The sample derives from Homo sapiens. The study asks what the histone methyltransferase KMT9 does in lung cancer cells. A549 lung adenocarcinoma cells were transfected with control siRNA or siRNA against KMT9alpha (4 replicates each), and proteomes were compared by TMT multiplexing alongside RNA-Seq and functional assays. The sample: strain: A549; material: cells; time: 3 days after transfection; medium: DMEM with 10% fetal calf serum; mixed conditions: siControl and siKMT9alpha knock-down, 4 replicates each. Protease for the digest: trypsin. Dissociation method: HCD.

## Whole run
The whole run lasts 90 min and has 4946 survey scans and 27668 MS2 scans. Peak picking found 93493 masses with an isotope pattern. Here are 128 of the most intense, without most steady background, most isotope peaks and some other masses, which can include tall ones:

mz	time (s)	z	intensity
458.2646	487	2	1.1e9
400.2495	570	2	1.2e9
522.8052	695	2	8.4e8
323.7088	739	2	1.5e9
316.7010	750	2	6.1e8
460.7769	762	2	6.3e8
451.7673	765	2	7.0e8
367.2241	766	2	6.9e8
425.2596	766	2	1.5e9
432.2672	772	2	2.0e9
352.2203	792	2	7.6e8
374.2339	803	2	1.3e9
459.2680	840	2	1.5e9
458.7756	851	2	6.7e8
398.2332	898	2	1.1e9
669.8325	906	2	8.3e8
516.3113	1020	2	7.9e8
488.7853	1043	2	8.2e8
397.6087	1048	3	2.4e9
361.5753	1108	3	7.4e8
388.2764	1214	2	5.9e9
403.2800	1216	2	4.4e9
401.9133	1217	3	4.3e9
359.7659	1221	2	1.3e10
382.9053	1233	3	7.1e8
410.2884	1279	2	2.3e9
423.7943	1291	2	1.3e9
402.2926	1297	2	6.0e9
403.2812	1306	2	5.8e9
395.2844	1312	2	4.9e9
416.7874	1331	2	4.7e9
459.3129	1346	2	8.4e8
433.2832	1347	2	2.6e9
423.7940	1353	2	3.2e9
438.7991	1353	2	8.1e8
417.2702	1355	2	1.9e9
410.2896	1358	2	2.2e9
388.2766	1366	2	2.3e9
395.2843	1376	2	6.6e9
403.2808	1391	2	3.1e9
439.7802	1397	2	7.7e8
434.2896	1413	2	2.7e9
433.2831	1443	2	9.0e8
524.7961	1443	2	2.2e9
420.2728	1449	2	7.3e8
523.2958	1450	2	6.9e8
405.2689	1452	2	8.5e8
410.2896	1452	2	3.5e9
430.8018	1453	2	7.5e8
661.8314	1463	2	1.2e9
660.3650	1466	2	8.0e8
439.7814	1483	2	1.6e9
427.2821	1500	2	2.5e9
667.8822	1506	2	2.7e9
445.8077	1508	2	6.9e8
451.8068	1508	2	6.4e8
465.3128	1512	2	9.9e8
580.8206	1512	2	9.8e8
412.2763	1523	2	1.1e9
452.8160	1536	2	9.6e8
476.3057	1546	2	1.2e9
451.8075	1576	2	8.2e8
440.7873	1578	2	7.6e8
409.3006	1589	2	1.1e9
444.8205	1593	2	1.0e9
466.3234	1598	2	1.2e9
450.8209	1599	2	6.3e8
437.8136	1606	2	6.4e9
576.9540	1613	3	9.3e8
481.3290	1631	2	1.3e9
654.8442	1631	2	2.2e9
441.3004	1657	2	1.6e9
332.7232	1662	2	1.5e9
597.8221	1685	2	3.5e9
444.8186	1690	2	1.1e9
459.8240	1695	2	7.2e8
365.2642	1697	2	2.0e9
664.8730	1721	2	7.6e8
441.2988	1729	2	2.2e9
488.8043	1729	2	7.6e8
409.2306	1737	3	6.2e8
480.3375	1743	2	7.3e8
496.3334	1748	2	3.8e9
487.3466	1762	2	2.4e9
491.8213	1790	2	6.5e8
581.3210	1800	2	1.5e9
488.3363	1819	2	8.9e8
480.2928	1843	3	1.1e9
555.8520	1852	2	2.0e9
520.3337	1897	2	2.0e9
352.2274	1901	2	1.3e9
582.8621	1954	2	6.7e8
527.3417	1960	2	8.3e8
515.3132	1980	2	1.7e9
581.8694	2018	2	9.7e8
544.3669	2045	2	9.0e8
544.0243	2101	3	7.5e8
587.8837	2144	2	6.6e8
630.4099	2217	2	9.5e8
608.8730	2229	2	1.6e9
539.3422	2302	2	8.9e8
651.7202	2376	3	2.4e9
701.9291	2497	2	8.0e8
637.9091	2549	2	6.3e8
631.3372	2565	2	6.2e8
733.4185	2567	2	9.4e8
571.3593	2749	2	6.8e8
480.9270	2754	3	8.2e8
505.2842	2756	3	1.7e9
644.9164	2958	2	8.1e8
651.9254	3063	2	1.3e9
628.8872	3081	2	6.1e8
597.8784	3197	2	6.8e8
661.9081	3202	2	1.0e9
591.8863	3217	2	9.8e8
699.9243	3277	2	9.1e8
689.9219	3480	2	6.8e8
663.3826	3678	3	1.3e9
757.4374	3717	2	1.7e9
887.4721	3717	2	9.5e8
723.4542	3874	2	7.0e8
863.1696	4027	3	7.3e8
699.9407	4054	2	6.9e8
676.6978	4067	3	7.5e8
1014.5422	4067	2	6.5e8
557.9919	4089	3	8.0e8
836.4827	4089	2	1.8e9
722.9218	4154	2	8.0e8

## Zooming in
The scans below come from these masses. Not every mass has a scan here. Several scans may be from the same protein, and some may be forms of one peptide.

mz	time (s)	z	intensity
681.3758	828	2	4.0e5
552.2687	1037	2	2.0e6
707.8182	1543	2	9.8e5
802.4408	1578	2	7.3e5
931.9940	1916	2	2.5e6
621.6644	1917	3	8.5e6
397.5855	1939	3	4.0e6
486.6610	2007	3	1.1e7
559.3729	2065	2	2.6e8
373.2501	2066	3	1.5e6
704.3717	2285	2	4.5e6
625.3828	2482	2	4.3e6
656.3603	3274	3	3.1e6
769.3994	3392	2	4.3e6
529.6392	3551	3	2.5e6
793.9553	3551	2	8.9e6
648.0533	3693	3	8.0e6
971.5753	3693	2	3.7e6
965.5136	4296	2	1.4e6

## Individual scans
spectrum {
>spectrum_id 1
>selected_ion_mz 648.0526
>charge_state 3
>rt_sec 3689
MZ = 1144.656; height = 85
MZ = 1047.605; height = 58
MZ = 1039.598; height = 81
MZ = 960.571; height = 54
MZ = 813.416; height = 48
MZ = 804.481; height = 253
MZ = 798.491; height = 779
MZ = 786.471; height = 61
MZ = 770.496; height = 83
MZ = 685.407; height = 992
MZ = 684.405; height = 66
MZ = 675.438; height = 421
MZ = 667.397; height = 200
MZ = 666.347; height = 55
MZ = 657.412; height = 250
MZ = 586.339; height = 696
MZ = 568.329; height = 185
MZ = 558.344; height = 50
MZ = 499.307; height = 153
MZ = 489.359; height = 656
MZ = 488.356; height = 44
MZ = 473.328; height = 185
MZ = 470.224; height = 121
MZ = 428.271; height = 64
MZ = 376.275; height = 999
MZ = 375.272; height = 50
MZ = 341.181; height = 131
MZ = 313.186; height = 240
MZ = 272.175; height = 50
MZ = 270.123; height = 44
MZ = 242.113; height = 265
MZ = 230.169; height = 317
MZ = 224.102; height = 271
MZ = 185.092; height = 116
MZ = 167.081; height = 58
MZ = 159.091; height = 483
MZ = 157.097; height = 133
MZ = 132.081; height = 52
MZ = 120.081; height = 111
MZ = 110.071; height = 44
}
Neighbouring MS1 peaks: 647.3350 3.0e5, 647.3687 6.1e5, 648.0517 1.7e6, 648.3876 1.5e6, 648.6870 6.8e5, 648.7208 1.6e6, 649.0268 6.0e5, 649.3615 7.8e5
Match: [+229.1629]-PTASVIPSGVEWIK[+229.1629], 99%
Explained peaks: 157.097 internal-GV, 159.091 immonium W, 167.081 internal-PS-H2O, 185.092 internal-PS, 224.102 internal-PSG-H2O, 230.169 cleaved tag, 242.113 internal-PSG, 341.181 internal-PSGV, 376.275 y1, 428.271 b2, 470.224 internal-PSGVE, 489.359 y2, 499.307 b3, 558.344 a4, 568.329 b4-H2O, 586.339 b4, 657.412 a5, 667.397 b5-H2O, 675.438 y3, 685.407 b5, 770.496 a6, 786.471 y4-H2O, 798.491 b6, 804.481 y4, 960.571 y6, 1039.598 b9, 1047.605 y7, 1144.656 y8

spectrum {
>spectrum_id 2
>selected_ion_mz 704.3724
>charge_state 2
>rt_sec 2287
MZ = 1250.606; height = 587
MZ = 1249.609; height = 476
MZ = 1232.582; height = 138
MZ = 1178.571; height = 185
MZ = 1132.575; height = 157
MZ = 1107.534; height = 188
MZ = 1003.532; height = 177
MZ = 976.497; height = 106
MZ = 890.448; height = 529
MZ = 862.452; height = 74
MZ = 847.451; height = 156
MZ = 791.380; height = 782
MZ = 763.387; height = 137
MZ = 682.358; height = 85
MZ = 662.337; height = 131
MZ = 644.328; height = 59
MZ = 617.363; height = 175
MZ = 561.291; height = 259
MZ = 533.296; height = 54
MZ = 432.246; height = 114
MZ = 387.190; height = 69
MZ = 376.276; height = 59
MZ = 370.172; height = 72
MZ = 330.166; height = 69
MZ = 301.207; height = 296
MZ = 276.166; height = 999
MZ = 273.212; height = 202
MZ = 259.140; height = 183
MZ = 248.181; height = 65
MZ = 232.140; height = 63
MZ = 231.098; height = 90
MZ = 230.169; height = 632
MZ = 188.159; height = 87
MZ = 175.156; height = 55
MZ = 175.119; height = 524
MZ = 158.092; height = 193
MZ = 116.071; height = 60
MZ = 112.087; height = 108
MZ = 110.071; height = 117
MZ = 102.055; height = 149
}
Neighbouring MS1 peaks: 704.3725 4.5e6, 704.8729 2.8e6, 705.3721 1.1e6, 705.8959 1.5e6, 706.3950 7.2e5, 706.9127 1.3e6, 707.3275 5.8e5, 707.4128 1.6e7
Match: [+229.1629]-AMETEVLETR, 99%
Explained peaks: 102.055 immonium E, 112.087 immonium R-NH3, 158.092 y1-NH3, 175.119 y1, 230.169 cleaved tag, 231.098 internal-ET, 259.140 y2-NH3, 273.212 a1, 276.166 y2, 301.207 b1, 330.166 internal-TEV, 432.246 b2, 533.296 a3, 561.291 b3, 617.363 y5, 644.328 b4-H2O, 662.337 b4, 763.387 a5, 791.380 b5, 847.451 y7, 862.452 a6, 890.448 b6, 976.497 y8, 1003.532 b7, 1107.534 y9, 1132.575 b8

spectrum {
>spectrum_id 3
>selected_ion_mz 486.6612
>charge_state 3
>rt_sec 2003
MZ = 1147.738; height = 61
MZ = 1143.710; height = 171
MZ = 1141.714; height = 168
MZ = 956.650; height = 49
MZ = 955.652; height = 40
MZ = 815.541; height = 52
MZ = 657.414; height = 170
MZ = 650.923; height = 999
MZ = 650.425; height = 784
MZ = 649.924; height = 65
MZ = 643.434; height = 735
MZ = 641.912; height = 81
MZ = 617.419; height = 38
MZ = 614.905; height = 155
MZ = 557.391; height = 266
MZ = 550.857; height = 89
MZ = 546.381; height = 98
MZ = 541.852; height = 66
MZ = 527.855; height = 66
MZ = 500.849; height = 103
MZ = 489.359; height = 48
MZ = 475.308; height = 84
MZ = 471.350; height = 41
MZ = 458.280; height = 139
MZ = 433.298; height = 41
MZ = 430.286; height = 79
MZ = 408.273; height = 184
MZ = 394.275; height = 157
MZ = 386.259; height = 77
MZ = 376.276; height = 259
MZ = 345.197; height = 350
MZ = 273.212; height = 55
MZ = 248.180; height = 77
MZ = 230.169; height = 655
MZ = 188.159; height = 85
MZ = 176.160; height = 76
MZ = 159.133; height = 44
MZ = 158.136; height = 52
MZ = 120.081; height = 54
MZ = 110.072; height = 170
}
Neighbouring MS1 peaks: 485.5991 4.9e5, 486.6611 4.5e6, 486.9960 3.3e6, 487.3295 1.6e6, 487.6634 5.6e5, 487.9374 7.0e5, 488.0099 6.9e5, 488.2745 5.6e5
Match: [+229.1629]-DIK[+229.1629]PGLK[+229.1629], 99%
Explained peaks: 230.169 cleaved tag, 345.197 b1, 376.276 y1, 408.273 b3 2+, 430.286 a2, 458.280 b2, 471.350 y2-H2O, 489.359 y2, 500.849 y5 2+, 541.852 b6 2+, 546.381 y3, 557.391 y6 2+, 643.434 y4, 815.541 b3

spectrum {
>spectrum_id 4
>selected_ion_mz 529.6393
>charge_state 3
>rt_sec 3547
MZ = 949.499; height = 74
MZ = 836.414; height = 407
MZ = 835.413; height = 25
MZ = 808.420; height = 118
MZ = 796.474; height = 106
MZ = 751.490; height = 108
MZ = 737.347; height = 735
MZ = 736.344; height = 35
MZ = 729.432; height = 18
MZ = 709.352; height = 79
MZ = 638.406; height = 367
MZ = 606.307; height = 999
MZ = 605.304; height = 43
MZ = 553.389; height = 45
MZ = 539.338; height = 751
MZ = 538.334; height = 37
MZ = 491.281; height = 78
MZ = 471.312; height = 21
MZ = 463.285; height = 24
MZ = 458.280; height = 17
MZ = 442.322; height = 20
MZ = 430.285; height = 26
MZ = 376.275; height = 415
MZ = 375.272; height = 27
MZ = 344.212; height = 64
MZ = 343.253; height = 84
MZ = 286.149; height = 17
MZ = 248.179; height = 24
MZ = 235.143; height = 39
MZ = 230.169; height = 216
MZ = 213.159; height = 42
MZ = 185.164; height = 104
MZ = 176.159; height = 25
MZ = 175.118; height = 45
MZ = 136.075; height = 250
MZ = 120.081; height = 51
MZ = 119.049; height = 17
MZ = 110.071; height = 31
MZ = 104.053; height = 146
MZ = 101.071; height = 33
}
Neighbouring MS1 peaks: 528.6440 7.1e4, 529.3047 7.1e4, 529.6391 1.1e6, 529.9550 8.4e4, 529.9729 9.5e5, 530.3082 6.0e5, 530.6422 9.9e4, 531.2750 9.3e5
Match: [+229.1629]-NFDMVIVYK[+229.1629], 99%
Explained peaks: 104.053 immonium M, 120.081 immonium F, 136.075 immonium Y, 185.164 internal-VI-CO, 213.159 internal-VI, 230.169 cleaved tag, 344.212 b1, 376.275 y1, 463.285 a2, 491.281 b2, 539.338 y2, 606.307 b3, 638.406 y3, 709.352 a4, 737.347 b4, 751.490 y4, 808.420 a5, 836.414 b5, 949.499 b6

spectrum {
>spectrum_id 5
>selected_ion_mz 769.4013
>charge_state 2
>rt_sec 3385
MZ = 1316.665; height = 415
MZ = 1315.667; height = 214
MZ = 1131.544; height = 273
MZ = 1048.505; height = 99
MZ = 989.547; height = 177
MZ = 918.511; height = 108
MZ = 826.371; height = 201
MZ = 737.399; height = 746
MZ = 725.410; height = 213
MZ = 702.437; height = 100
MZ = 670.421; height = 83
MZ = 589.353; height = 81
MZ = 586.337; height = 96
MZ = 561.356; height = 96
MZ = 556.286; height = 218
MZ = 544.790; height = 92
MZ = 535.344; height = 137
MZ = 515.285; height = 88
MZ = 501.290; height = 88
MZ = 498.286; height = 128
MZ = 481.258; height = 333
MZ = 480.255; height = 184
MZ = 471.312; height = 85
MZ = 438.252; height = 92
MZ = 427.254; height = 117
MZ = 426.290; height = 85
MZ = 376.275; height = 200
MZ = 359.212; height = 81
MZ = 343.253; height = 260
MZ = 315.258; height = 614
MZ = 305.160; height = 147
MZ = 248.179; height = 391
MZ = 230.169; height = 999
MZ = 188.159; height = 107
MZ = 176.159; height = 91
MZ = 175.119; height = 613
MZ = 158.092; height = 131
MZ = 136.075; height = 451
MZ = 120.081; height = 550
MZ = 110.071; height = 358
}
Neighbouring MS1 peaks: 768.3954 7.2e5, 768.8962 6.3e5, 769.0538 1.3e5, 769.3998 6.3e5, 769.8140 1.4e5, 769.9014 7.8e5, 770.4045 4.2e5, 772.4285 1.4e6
Match: [+229.1629]-IM[+15.9949]YLSEAYFR, 90%
Explained peaks: 120.081 immonium F, 136.075 immonium Y, 158.092 y1-NH3, 175.119 y1, 230.169 cleaved tag, 305.160 y2-NH3, 315.258 a1, 343.253 b1, 426.290 b2-CH4SO, 556.286 y4, 589.353 b3-CH4SO, 702.437 b4-CH4SO, 737.399 precursor-CH4SO 2+, 918.511 b6-CH4SO, 989.547 b7-CH4SO, 1048.505 y8, 1131.544 y9-CH4SO

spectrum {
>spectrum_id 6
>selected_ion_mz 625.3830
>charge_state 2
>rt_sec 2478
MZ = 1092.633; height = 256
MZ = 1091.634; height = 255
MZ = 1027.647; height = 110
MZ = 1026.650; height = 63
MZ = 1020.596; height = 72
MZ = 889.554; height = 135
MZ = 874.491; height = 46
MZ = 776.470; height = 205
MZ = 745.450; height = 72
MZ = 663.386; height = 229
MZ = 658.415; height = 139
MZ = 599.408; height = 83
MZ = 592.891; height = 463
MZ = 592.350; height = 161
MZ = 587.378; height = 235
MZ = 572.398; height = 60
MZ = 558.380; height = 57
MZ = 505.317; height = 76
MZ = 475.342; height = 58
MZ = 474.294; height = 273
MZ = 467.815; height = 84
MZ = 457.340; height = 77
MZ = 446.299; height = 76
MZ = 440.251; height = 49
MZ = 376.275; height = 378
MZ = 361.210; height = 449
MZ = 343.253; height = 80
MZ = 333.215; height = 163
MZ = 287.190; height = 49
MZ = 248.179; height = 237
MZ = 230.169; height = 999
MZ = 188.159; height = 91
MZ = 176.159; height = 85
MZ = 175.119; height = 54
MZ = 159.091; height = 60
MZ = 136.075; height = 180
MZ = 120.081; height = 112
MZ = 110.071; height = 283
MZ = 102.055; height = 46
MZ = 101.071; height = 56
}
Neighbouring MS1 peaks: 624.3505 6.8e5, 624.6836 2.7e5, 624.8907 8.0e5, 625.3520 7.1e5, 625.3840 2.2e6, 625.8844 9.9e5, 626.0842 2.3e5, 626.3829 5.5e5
Match: [+229.1629]-MILASEK[+229.1629], 99%
Explained peaks: 102.055 immonium E, 230.169 cleaved tag, 333.215 a1, 361.210 b1, 376.275 y1, 446.299 a2, 474.294 b2, 505.317 y2, 587.378 b3, 592.350 y3, 658.415 b4, 663.386 y4, 745.450 b5, 776.470 y5, 874.491 b6, 889.554 y6

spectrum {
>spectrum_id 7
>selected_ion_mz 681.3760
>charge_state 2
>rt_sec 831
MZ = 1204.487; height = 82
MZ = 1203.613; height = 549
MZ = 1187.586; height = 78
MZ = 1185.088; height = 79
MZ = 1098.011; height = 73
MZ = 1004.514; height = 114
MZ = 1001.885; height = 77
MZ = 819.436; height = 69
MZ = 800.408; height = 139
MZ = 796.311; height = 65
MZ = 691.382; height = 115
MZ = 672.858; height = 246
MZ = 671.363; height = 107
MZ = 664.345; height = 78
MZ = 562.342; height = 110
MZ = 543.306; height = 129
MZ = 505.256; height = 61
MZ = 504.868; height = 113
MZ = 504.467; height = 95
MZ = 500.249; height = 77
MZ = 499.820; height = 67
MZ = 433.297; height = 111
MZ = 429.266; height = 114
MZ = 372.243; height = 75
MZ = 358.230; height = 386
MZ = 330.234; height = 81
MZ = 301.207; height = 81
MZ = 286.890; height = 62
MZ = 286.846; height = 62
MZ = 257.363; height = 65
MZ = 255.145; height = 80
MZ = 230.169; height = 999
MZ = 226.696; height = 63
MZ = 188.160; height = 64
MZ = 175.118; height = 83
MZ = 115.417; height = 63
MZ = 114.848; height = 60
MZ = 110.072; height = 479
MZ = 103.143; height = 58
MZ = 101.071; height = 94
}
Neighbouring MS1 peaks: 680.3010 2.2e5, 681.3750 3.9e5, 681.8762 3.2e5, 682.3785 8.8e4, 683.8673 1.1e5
Match: [+229.1629]-QANQEEGK[+229.1629], 99%
Explained peaks: 101.071 immonium Q, 230.169 cleaved tag, 330.234 a1, 358.230 b1, 429.266 b2, 433.297 y2, 543.306 b3, 562.342 y3, 671.363 b4, 672.858 precursor-NH3 2+, 691.382 y4, 800.408 b5, 819.436 y5, 1004.514 y7

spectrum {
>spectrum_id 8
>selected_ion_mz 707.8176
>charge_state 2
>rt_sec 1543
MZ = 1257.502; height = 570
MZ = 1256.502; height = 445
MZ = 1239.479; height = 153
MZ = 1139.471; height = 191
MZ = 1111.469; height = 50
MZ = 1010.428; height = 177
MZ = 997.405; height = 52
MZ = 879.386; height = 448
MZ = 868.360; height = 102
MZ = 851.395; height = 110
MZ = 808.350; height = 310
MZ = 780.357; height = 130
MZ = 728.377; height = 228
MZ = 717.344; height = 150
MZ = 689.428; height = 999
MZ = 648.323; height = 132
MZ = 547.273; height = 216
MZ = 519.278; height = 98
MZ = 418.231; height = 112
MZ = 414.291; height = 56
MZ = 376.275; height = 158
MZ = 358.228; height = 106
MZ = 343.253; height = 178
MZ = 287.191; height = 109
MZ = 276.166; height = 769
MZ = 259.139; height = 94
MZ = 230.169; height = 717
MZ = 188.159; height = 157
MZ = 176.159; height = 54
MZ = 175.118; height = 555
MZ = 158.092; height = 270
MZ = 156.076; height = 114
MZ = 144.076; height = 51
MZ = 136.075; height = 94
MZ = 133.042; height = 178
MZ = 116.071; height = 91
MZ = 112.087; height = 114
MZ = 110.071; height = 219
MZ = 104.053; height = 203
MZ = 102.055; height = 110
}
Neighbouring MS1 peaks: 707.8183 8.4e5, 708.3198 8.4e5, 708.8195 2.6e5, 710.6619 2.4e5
Match: [+229.1629]-GMETC[+57.0215]AMETR, 99%
Explained peaks: 102.055 immonium E, 104.053 immonium M, 112.087 immonium R-NH3, 133.042 immonium C(cam), 158.092 y1-NH3, 175.118 y1, 230.169 cleaved tag, 259.139 y2-NH3, 276.166 y2, 287.191 b1, 418.231 b2, 519.278 a3, 547.273 b3, 648.323 b4, 780.357 a5, 808.350 b5, 851.395 a6, 868.360 y7, 879.386 b6, 997.405 y8, 1010.428 b7, 1111.469 a8, 1139.471 b8

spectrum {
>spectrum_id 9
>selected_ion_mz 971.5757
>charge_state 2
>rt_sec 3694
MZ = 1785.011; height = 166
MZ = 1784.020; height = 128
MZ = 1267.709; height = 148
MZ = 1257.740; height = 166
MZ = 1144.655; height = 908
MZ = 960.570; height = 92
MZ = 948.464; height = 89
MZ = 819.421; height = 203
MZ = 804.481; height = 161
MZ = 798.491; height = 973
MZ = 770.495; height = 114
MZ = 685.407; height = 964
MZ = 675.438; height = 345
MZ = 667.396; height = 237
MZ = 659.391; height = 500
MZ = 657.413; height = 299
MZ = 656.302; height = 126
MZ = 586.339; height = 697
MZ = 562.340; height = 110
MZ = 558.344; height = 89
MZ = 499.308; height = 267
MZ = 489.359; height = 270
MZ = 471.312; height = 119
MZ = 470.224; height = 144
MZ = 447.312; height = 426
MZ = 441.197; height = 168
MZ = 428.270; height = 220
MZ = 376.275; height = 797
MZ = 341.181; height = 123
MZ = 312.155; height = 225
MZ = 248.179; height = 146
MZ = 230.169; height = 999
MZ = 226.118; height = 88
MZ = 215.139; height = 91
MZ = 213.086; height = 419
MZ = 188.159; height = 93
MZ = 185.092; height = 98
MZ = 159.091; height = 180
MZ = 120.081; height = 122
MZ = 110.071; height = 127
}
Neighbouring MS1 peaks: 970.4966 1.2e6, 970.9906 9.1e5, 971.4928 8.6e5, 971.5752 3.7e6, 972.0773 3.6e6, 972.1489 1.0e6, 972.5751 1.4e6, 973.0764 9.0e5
Same neutral mass as scan 1, in a different charge state and at about the same time. Recurring here: scan 1's b5, b6, y1, y2, y3, y4, y6 and y8.
Match: [+229.1629]-PTASVIPSGVEWIK[+229.1629], 99%
Explained peaks: 159.091 immonium W, 185.092 internal-PS, 230.169 cleaved tag, 341.181 internal-PSGV, 376.275 y1, 428.270 b2, 470.224 internal-PSGVE, 471.312 a3, 489.359 y2, 499.308 b3, 558.344 a4, 586.339 b4, 656.302 internal-PSGVEW, 657.413 a5, 667.396 b5-H2O, 675.438 y3, 685.407 b5, 770.495 a6, 798.491 b6, 804.481 y4, 960.570 y6, 1144.655 y8, 1257.740 y9, 1267.709 b11

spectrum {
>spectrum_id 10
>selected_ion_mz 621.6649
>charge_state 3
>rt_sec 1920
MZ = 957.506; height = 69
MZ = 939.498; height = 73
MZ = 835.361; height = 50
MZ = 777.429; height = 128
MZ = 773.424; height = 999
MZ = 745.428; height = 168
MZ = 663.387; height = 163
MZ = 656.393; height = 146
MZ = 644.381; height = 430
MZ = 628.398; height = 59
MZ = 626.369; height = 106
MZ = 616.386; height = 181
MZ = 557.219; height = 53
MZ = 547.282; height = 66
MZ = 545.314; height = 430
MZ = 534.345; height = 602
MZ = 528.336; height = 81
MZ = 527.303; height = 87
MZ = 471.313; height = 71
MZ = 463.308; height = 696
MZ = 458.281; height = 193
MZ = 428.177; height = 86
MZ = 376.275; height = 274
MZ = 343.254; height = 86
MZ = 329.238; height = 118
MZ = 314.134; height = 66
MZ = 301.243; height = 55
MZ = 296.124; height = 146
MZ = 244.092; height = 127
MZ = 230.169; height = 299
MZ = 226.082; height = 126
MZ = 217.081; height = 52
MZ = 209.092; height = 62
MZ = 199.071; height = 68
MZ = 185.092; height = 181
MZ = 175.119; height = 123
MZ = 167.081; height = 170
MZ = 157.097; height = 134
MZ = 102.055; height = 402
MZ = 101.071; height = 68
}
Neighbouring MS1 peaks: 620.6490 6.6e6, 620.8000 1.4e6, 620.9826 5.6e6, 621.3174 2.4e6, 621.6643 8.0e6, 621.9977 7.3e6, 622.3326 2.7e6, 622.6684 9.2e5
Match: [+229.1629]-VESVEPSENEASK[+229.1629], 99%
Explained peaks: 102.055 immonium E, 157.097 internal-PS-CO, 167.081 internal-PS-H2O, 185.092 internal-PS, 199.071 internal-ES-H2O, 217.081 internal-ES, 226.082 internal-EN-H2O, 230.169 cleaved tag, 244.092 internal-EN, 296.124 internal-EPS-H2O, 301.243 a1, 314.134 internal-EPS, 329.238 b1, 376.275 y1, 428.177 internal-PSEN, 458.281 b2, 463.308 y2, 527.303 b3-H2O, 534.345 y3, 545.314 b3, 557.219 internal-PSENE, 616.386 a4, 626.369 b4-H2O, 644.381 b4, 663.387 y4, 745.428 a5, 773.424 b5, 777.429 y5, 939.498 b7-H2O, 957.506 b7

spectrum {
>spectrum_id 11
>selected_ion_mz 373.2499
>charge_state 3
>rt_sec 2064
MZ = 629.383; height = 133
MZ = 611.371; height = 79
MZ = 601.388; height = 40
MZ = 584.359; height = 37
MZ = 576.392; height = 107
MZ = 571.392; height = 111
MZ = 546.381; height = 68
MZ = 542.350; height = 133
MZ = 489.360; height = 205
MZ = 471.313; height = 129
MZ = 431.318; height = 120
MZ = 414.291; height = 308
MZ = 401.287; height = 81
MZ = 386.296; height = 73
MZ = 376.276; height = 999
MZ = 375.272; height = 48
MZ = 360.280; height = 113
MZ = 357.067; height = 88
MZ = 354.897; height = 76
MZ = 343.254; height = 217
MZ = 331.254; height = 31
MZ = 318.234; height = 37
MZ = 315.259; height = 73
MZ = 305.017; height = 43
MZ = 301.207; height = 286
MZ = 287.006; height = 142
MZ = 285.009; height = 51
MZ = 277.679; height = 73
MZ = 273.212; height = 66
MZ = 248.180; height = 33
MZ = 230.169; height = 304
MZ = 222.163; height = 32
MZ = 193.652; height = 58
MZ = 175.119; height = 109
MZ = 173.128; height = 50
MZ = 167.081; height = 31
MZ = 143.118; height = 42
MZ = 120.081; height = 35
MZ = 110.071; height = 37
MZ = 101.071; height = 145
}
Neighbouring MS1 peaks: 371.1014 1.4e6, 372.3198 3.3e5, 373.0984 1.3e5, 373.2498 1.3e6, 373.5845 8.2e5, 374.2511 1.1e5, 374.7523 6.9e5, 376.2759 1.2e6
Match: [+229.1629]-LGAASLK[+229.1629], 98%
Explained peaks: 230.169 cleaved tag, 315.259 a1, 343.254 b1, 376.276 y1, 471.313 b3, 489.360 y2, 542.350 b4, 576.392 y3, 601.388 a5, 611.371 b5-H2O, 629.383 b5

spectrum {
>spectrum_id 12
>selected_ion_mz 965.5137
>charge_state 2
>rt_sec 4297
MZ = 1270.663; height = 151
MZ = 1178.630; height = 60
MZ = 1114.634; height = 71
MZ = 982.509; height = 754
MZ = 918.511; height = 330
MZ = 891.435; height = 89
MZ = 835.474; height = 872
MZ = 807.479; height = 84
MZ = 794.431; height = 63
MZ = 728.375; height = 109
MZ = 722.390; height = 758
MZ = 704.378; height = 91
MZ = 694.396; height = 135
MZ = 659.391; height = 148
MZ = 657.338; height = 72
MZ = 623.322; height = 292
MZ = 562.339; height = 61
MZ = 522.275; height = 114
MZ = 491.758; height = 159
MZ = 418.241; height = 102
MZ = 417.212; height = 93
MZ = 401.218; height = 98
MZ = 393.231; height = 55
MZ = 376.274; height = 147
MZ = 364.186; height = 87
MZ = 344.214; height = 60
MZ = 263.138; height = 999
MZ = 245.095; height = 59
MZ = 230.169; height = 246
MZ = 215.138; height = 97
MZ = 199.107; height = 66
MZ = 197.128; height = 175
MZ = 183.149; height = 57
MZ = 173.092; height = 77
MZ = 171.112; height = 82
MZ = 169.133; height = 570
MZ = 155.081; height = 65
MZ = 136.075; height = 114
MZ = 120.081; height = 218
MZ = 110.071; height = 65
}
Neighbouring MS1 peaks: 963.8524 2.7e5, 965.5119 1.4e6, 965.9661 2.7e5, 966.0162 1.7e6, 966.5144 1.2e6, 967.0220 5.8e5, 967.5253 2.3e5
Match: [+229.1629]-YETVIM[+15.9949]PVFGIATPF, 99%
Explained peaks: 120.081 immonium F, 136.075 immonium Y, 155.081 internal-AT-H2O, 169.133 internal-PV-CO, 171.112 internal-GI, 173.092 internal-AT, 197.128 internal-PV, 199.107 internal-TP, 230.169 cleaved tag, 245.095 internal-M[+15.9949]P, 263.138 y2, 364.186 y3, 393.231 b1, 401.218 internal-PVFG, 417.212 y4-H2O, 522.275 b2, 623.322 b3, 694.396 a4, 704.378 b4-H2O, 722.390 b4, 807.479 a5, 835.474 b5, 918.511 b6-CH4SO, 982.509 b6, 1114.634 b8-CH4SO, 1178.630 b8

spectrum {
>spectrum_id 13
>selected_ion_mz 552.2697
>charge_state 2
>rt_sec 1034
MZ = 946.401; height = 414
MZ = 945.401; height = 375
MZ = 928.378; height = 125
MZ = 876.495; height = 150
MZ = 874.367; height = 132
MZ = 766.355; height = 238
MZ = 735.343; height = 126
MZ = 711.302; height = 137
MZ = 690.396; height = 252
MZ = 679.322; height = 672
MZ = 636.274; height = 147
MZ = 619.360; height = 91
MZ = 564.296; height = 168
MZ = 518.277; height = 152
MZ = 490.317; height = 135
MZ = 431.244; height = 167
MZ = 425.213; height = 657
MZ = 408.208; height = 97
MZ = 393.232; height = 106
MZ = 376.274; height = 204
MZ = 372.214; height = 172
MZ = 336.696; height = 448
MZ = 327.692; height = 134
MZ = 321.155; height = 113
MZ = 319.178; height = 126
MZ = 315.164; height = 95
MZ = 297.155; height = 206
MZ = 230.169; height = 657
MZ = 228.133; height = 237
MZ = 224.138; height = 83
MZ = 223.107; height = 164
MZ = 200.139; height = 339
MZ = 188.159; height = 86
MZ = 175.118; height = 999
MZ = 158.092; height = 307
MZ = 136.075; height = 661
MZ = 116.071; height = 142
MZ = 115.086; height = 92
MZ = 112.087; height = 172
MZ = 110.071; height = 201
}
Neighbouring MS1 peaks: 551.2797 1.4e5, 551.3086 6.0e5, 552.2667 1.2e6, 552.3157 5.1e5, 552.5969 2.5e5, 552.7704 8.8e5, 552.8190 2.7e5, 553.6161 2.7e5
Match: [+229.1629]-YGNDSYR, 99%
Explained peaks: 112.087 immonium R-NH3, 136.075 immonium Y, 158.092 y1-NH3, 175.118 y1, 230.169 cleaved tag, 321.155 y2-NH3, 393.232 b1, 425.213 y3, 564.296 b3, 636.274 y5-H2O, 679.322 b4, 711.302 y6, 766.355 b5

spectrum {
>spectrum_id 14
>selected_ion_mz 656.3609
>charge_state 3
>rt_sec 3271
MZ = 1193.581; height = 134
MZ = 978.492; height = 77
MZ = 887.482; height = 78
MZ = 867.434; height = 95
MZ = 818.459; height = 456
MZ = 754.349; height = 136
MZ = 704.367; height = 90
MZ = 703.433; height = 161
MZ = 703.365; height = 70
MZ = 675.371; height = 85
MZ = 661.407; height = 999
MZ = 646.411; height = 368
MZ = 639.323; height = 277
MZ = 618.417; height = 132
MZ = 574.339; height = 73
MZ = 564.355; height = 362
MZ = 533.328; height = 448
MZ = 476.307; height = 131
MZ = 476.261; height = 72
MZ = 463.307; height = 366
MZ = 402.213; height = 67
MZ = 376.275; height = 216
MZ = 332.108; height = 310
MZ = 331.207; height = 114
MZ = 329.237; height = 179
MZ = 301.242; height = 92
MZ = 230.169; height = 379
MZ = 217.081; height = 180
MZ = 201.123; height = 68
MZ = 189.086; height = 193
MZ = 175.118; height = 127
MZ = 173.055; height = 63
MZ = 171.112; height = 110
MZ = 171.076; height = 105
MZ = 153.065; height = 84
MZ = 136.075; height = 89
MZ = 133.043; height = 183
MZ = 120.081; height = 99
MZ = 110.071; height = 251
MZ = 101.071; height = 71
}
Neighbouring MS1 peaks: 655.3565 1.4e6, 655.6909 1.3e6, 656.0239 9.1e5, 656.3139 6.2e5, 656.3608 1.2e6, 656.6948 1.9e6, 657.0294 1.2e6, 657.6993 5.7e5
Match: [+229.1629]-VFGIGDC[+57.0215]TNLPTSK[+229.1629], 99%
Explained peaks: 120.081 immonium F, 133.043 immonium C(cam), 171.076 internal-TS-H2O, 171.112 internal-GI, 173.055 internal-GD, 189.086 internal-TS, 230.169 cleaved tag, 301.242 a1, 329.237 b1, 331.207 y4 2+, 376.275 y1, 463.307 y2, 476.307 b2, 533.328 b3, 564.355 y3, 618.417 a4, 646.411 b4, 661.407 y4, 703.433 b5, 818.459 b6, 978.492 b7, 1193.581 b9

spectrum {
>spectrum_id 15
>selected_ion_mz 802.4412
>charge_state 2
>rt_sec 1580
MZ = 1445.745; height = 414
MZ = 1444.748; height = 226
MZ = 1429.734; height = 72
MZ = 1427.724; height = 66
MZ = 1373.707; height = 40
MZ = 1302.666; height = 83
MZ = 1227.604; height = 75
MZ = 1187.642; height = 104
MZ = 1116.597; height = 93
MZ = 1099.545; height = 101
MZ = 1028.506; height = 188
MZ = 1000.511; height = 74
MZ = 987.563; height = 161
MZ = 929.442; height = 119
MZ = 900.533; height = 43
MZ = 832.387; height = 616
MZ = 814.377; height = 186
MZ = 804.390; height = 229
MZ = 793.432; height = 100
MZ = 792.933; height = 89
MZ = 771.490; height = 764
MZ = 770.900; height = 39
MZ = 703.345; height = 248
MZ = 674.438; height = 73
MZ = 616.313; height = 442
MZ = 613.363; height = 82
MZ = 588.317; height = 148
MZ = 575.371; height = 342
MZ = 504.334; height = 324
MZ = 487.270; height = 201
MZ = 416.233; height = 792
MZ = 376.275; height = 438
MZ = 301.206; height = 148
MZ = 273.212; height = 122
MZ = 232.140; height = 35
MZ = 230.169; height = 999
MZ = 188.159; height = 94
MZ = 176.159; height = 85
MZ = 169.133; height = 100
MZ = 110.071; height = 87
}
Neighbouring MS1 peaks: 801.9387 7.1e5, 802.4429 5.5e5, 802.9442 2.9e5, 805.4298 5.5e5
Match: [+229.1629]-ADAESEPVAQK[+229.1629] with an M+1 precursor, 99%
Explained peaks: 230.169 cleaved tag, 273.212 a1, 301.206 b1, 376.275 y1, 416.233 b2, 487.270 b3, 504.334 y2, 575.371 y3, 588.317 a4, 616.313 b4, 674.438 y4, 703.345 b5, 771.490 y5, 792.933 precursor-H2O 2+, 793.432 precursor-NH3 2+, 804.390 a6, 814.377 b6-H2O, 832.387 b6, 900.533 y6, 929.442 b7, 987.563 y7, 1000.511 a8, 1028.506 b8, 1099.545 b9, 1116.597 y8, 1187.642 y9, 1227.604 b10, 1302.666 y10

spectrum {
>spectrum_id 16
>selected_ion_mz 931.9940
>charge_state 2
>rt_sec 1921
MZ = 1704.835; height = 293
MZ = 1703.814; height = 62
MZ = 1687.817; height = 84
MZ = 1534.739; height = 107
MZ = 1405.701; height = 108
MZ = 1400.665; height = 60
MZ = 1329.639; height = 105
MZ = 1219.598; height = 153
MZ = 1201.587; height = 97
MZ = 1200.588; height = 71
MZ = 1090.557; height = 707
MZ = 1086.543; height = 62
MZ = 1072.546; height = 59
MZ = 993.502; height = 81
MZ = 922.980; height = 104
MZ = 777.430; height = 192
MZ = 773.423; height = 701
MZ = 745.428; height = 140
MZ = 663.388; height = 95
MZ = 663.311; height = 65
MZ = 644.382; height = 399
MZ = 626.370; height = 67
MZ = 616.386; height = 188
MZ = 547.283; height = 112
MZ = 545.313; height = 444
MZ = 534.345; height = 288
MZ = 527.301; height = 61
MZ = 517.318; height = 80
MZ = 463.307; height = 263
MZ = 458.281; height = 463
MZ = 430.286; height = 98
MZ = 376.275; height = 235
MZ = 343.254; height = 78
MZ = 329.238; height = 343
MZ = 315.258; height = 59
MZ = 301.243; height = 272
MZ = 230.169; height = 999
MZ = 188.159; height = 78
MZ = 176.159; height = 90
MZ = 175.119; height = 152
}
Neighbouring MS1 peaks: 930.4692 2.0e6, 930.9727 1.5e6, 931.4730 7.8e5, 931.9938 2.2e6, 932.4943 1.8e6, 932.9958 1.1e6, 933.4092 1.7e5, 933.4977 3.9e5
Same neutral mass as scan 10, at another charge and at about the same time. Recurring here: scan 10's b3, b4, b5, y1, y2, y3, y4 and y5.
Match: [+229.1629]-VESVEPSENEASK[+229.1629], 99%
Explained peaks: 230.169 cleaved tag, 301.243 a1, 329.238 b1, 376.275 y1, 430.286 a2, 458.281 b2, 463.307 y2, 517.318 a3, 527.301 b3-H2O, 534.345 y3, 545.313 b3, 616.386 a4, 626.370 b4-H2O, 644.382 b4, 663.388 y4, 745.428 a5, 773.423 b5, 777.430 y5, 922.980 precursor-H2O 2+, 993.502 y7, 1072.546 y8-H2O, 1086.543 b8, 1090.557 y8, 1200.588 b9, 1201.587 y9-H2O, 1219.598 y9, 1329.639 b10, 1400.665 b11, 1405.701 y11, 1534.739 y12

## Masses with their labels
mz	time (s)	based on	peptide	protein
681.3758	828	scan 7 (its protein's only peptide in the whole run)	[+229.1629]-QANQEEGK[+229.1629]	NAV3 (rests on one peptide)
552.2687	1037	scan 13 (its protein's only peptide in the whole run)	[+229.1629]-YGNDSYR	MBD4 (rests on one peptide)
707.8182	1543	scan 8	[+229.1629]-GMETC[+57.0215]AMETR	CSTF2T
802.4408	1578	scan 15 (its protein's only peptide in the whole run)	[+229.1629]-ADAESEPVAQK[+229.1629] with an M+1 precursor	MBD4 (rests on one peptide)
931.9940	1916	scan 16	[+229.1629]-VESVEPSENEASK[+229.1629]	PNN
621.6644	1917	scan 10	[+229.1629]-VESVEPSENEASK[+229.1629]	PNN
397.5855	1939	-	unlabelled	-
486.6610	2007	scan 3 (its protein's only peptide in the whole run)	[+229.1629]-DIK[+229.1629]PGLK[+229.1629]	NABP2 (or a close relative) (rests on one peptide)
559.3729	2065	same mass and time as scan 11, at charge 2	[+229.1629]-LGAASLK[+229.1629]	DHX16
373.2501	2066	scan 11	[+229.1629]-LGAASLK[+229.1629]	DHX16
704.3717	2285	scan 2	[+229.1629]-AMETEVLETR	CSTF2T
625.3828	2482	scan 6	[+229.1629]-MILASEK[+229.1629]	DHX16
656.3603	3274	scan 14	[+229.1629]-VFGIGDC[+57.0215]TNLPTSK[+229.1629]	SQOR
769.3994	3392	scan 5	[+229.1629]-IM[+15.9949]YLSEAYFR	SQOR
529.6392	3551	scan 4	[+229.1629]-NFDMVIVYK[+229.1629]	SUPT16H
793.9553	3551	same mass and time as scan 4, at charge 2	[+229.1629]-NFDMVIVYK[+229.1629]	SUPT16H
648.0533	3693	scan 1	[+229.1629]-PTASVIPSGVEWIK[+229.1629]	SQOR
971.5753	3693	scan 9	[+229.1629]-PTASVIPSGVEWIK[+229.1629]	SQOR
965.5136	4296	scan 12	[+229.1629]-YETVIM[+15.9949]PVFGIATPF	SUPT16H

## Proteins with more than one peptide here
- Scans 1, 5, 9 and 14: 3 peptides of Sulfide:quinone oxidoreductase, mitochondrial (SQOR, Q9Y6N5). These scans cover residues 102-115, 208-217 and 331-344 of its 450 residues.
- Scans 2 and 8: 2 peptides of Cleavage stimulation factor subunit 2 tau variant (CSTF2T, Q9H0L4). These scans cover residues 422-431 and 437-446 of its 616 residues.
- Scans 4 and 12: 2 peptides of FACT complex subunit SPT16 (SUPT16H, Q9Y5B9). These scans cover residues 535-549 and 854-862 of its 1047 residues.
- Scans 6 and 11: 2 peptides of Pre-mRNA-splicing factor ATP-dependent RNA helicase DHX16 (DHX16, O60231). These scans cover residues 334-340 and 827-833 of its 1041 residues.
- Scans 13 and 15: 2 peptides of Methyl-CpG-binding domain protein 4 (MBD4, O95243). These scans cover residues 271-281 and 540-546 of its 580 residues.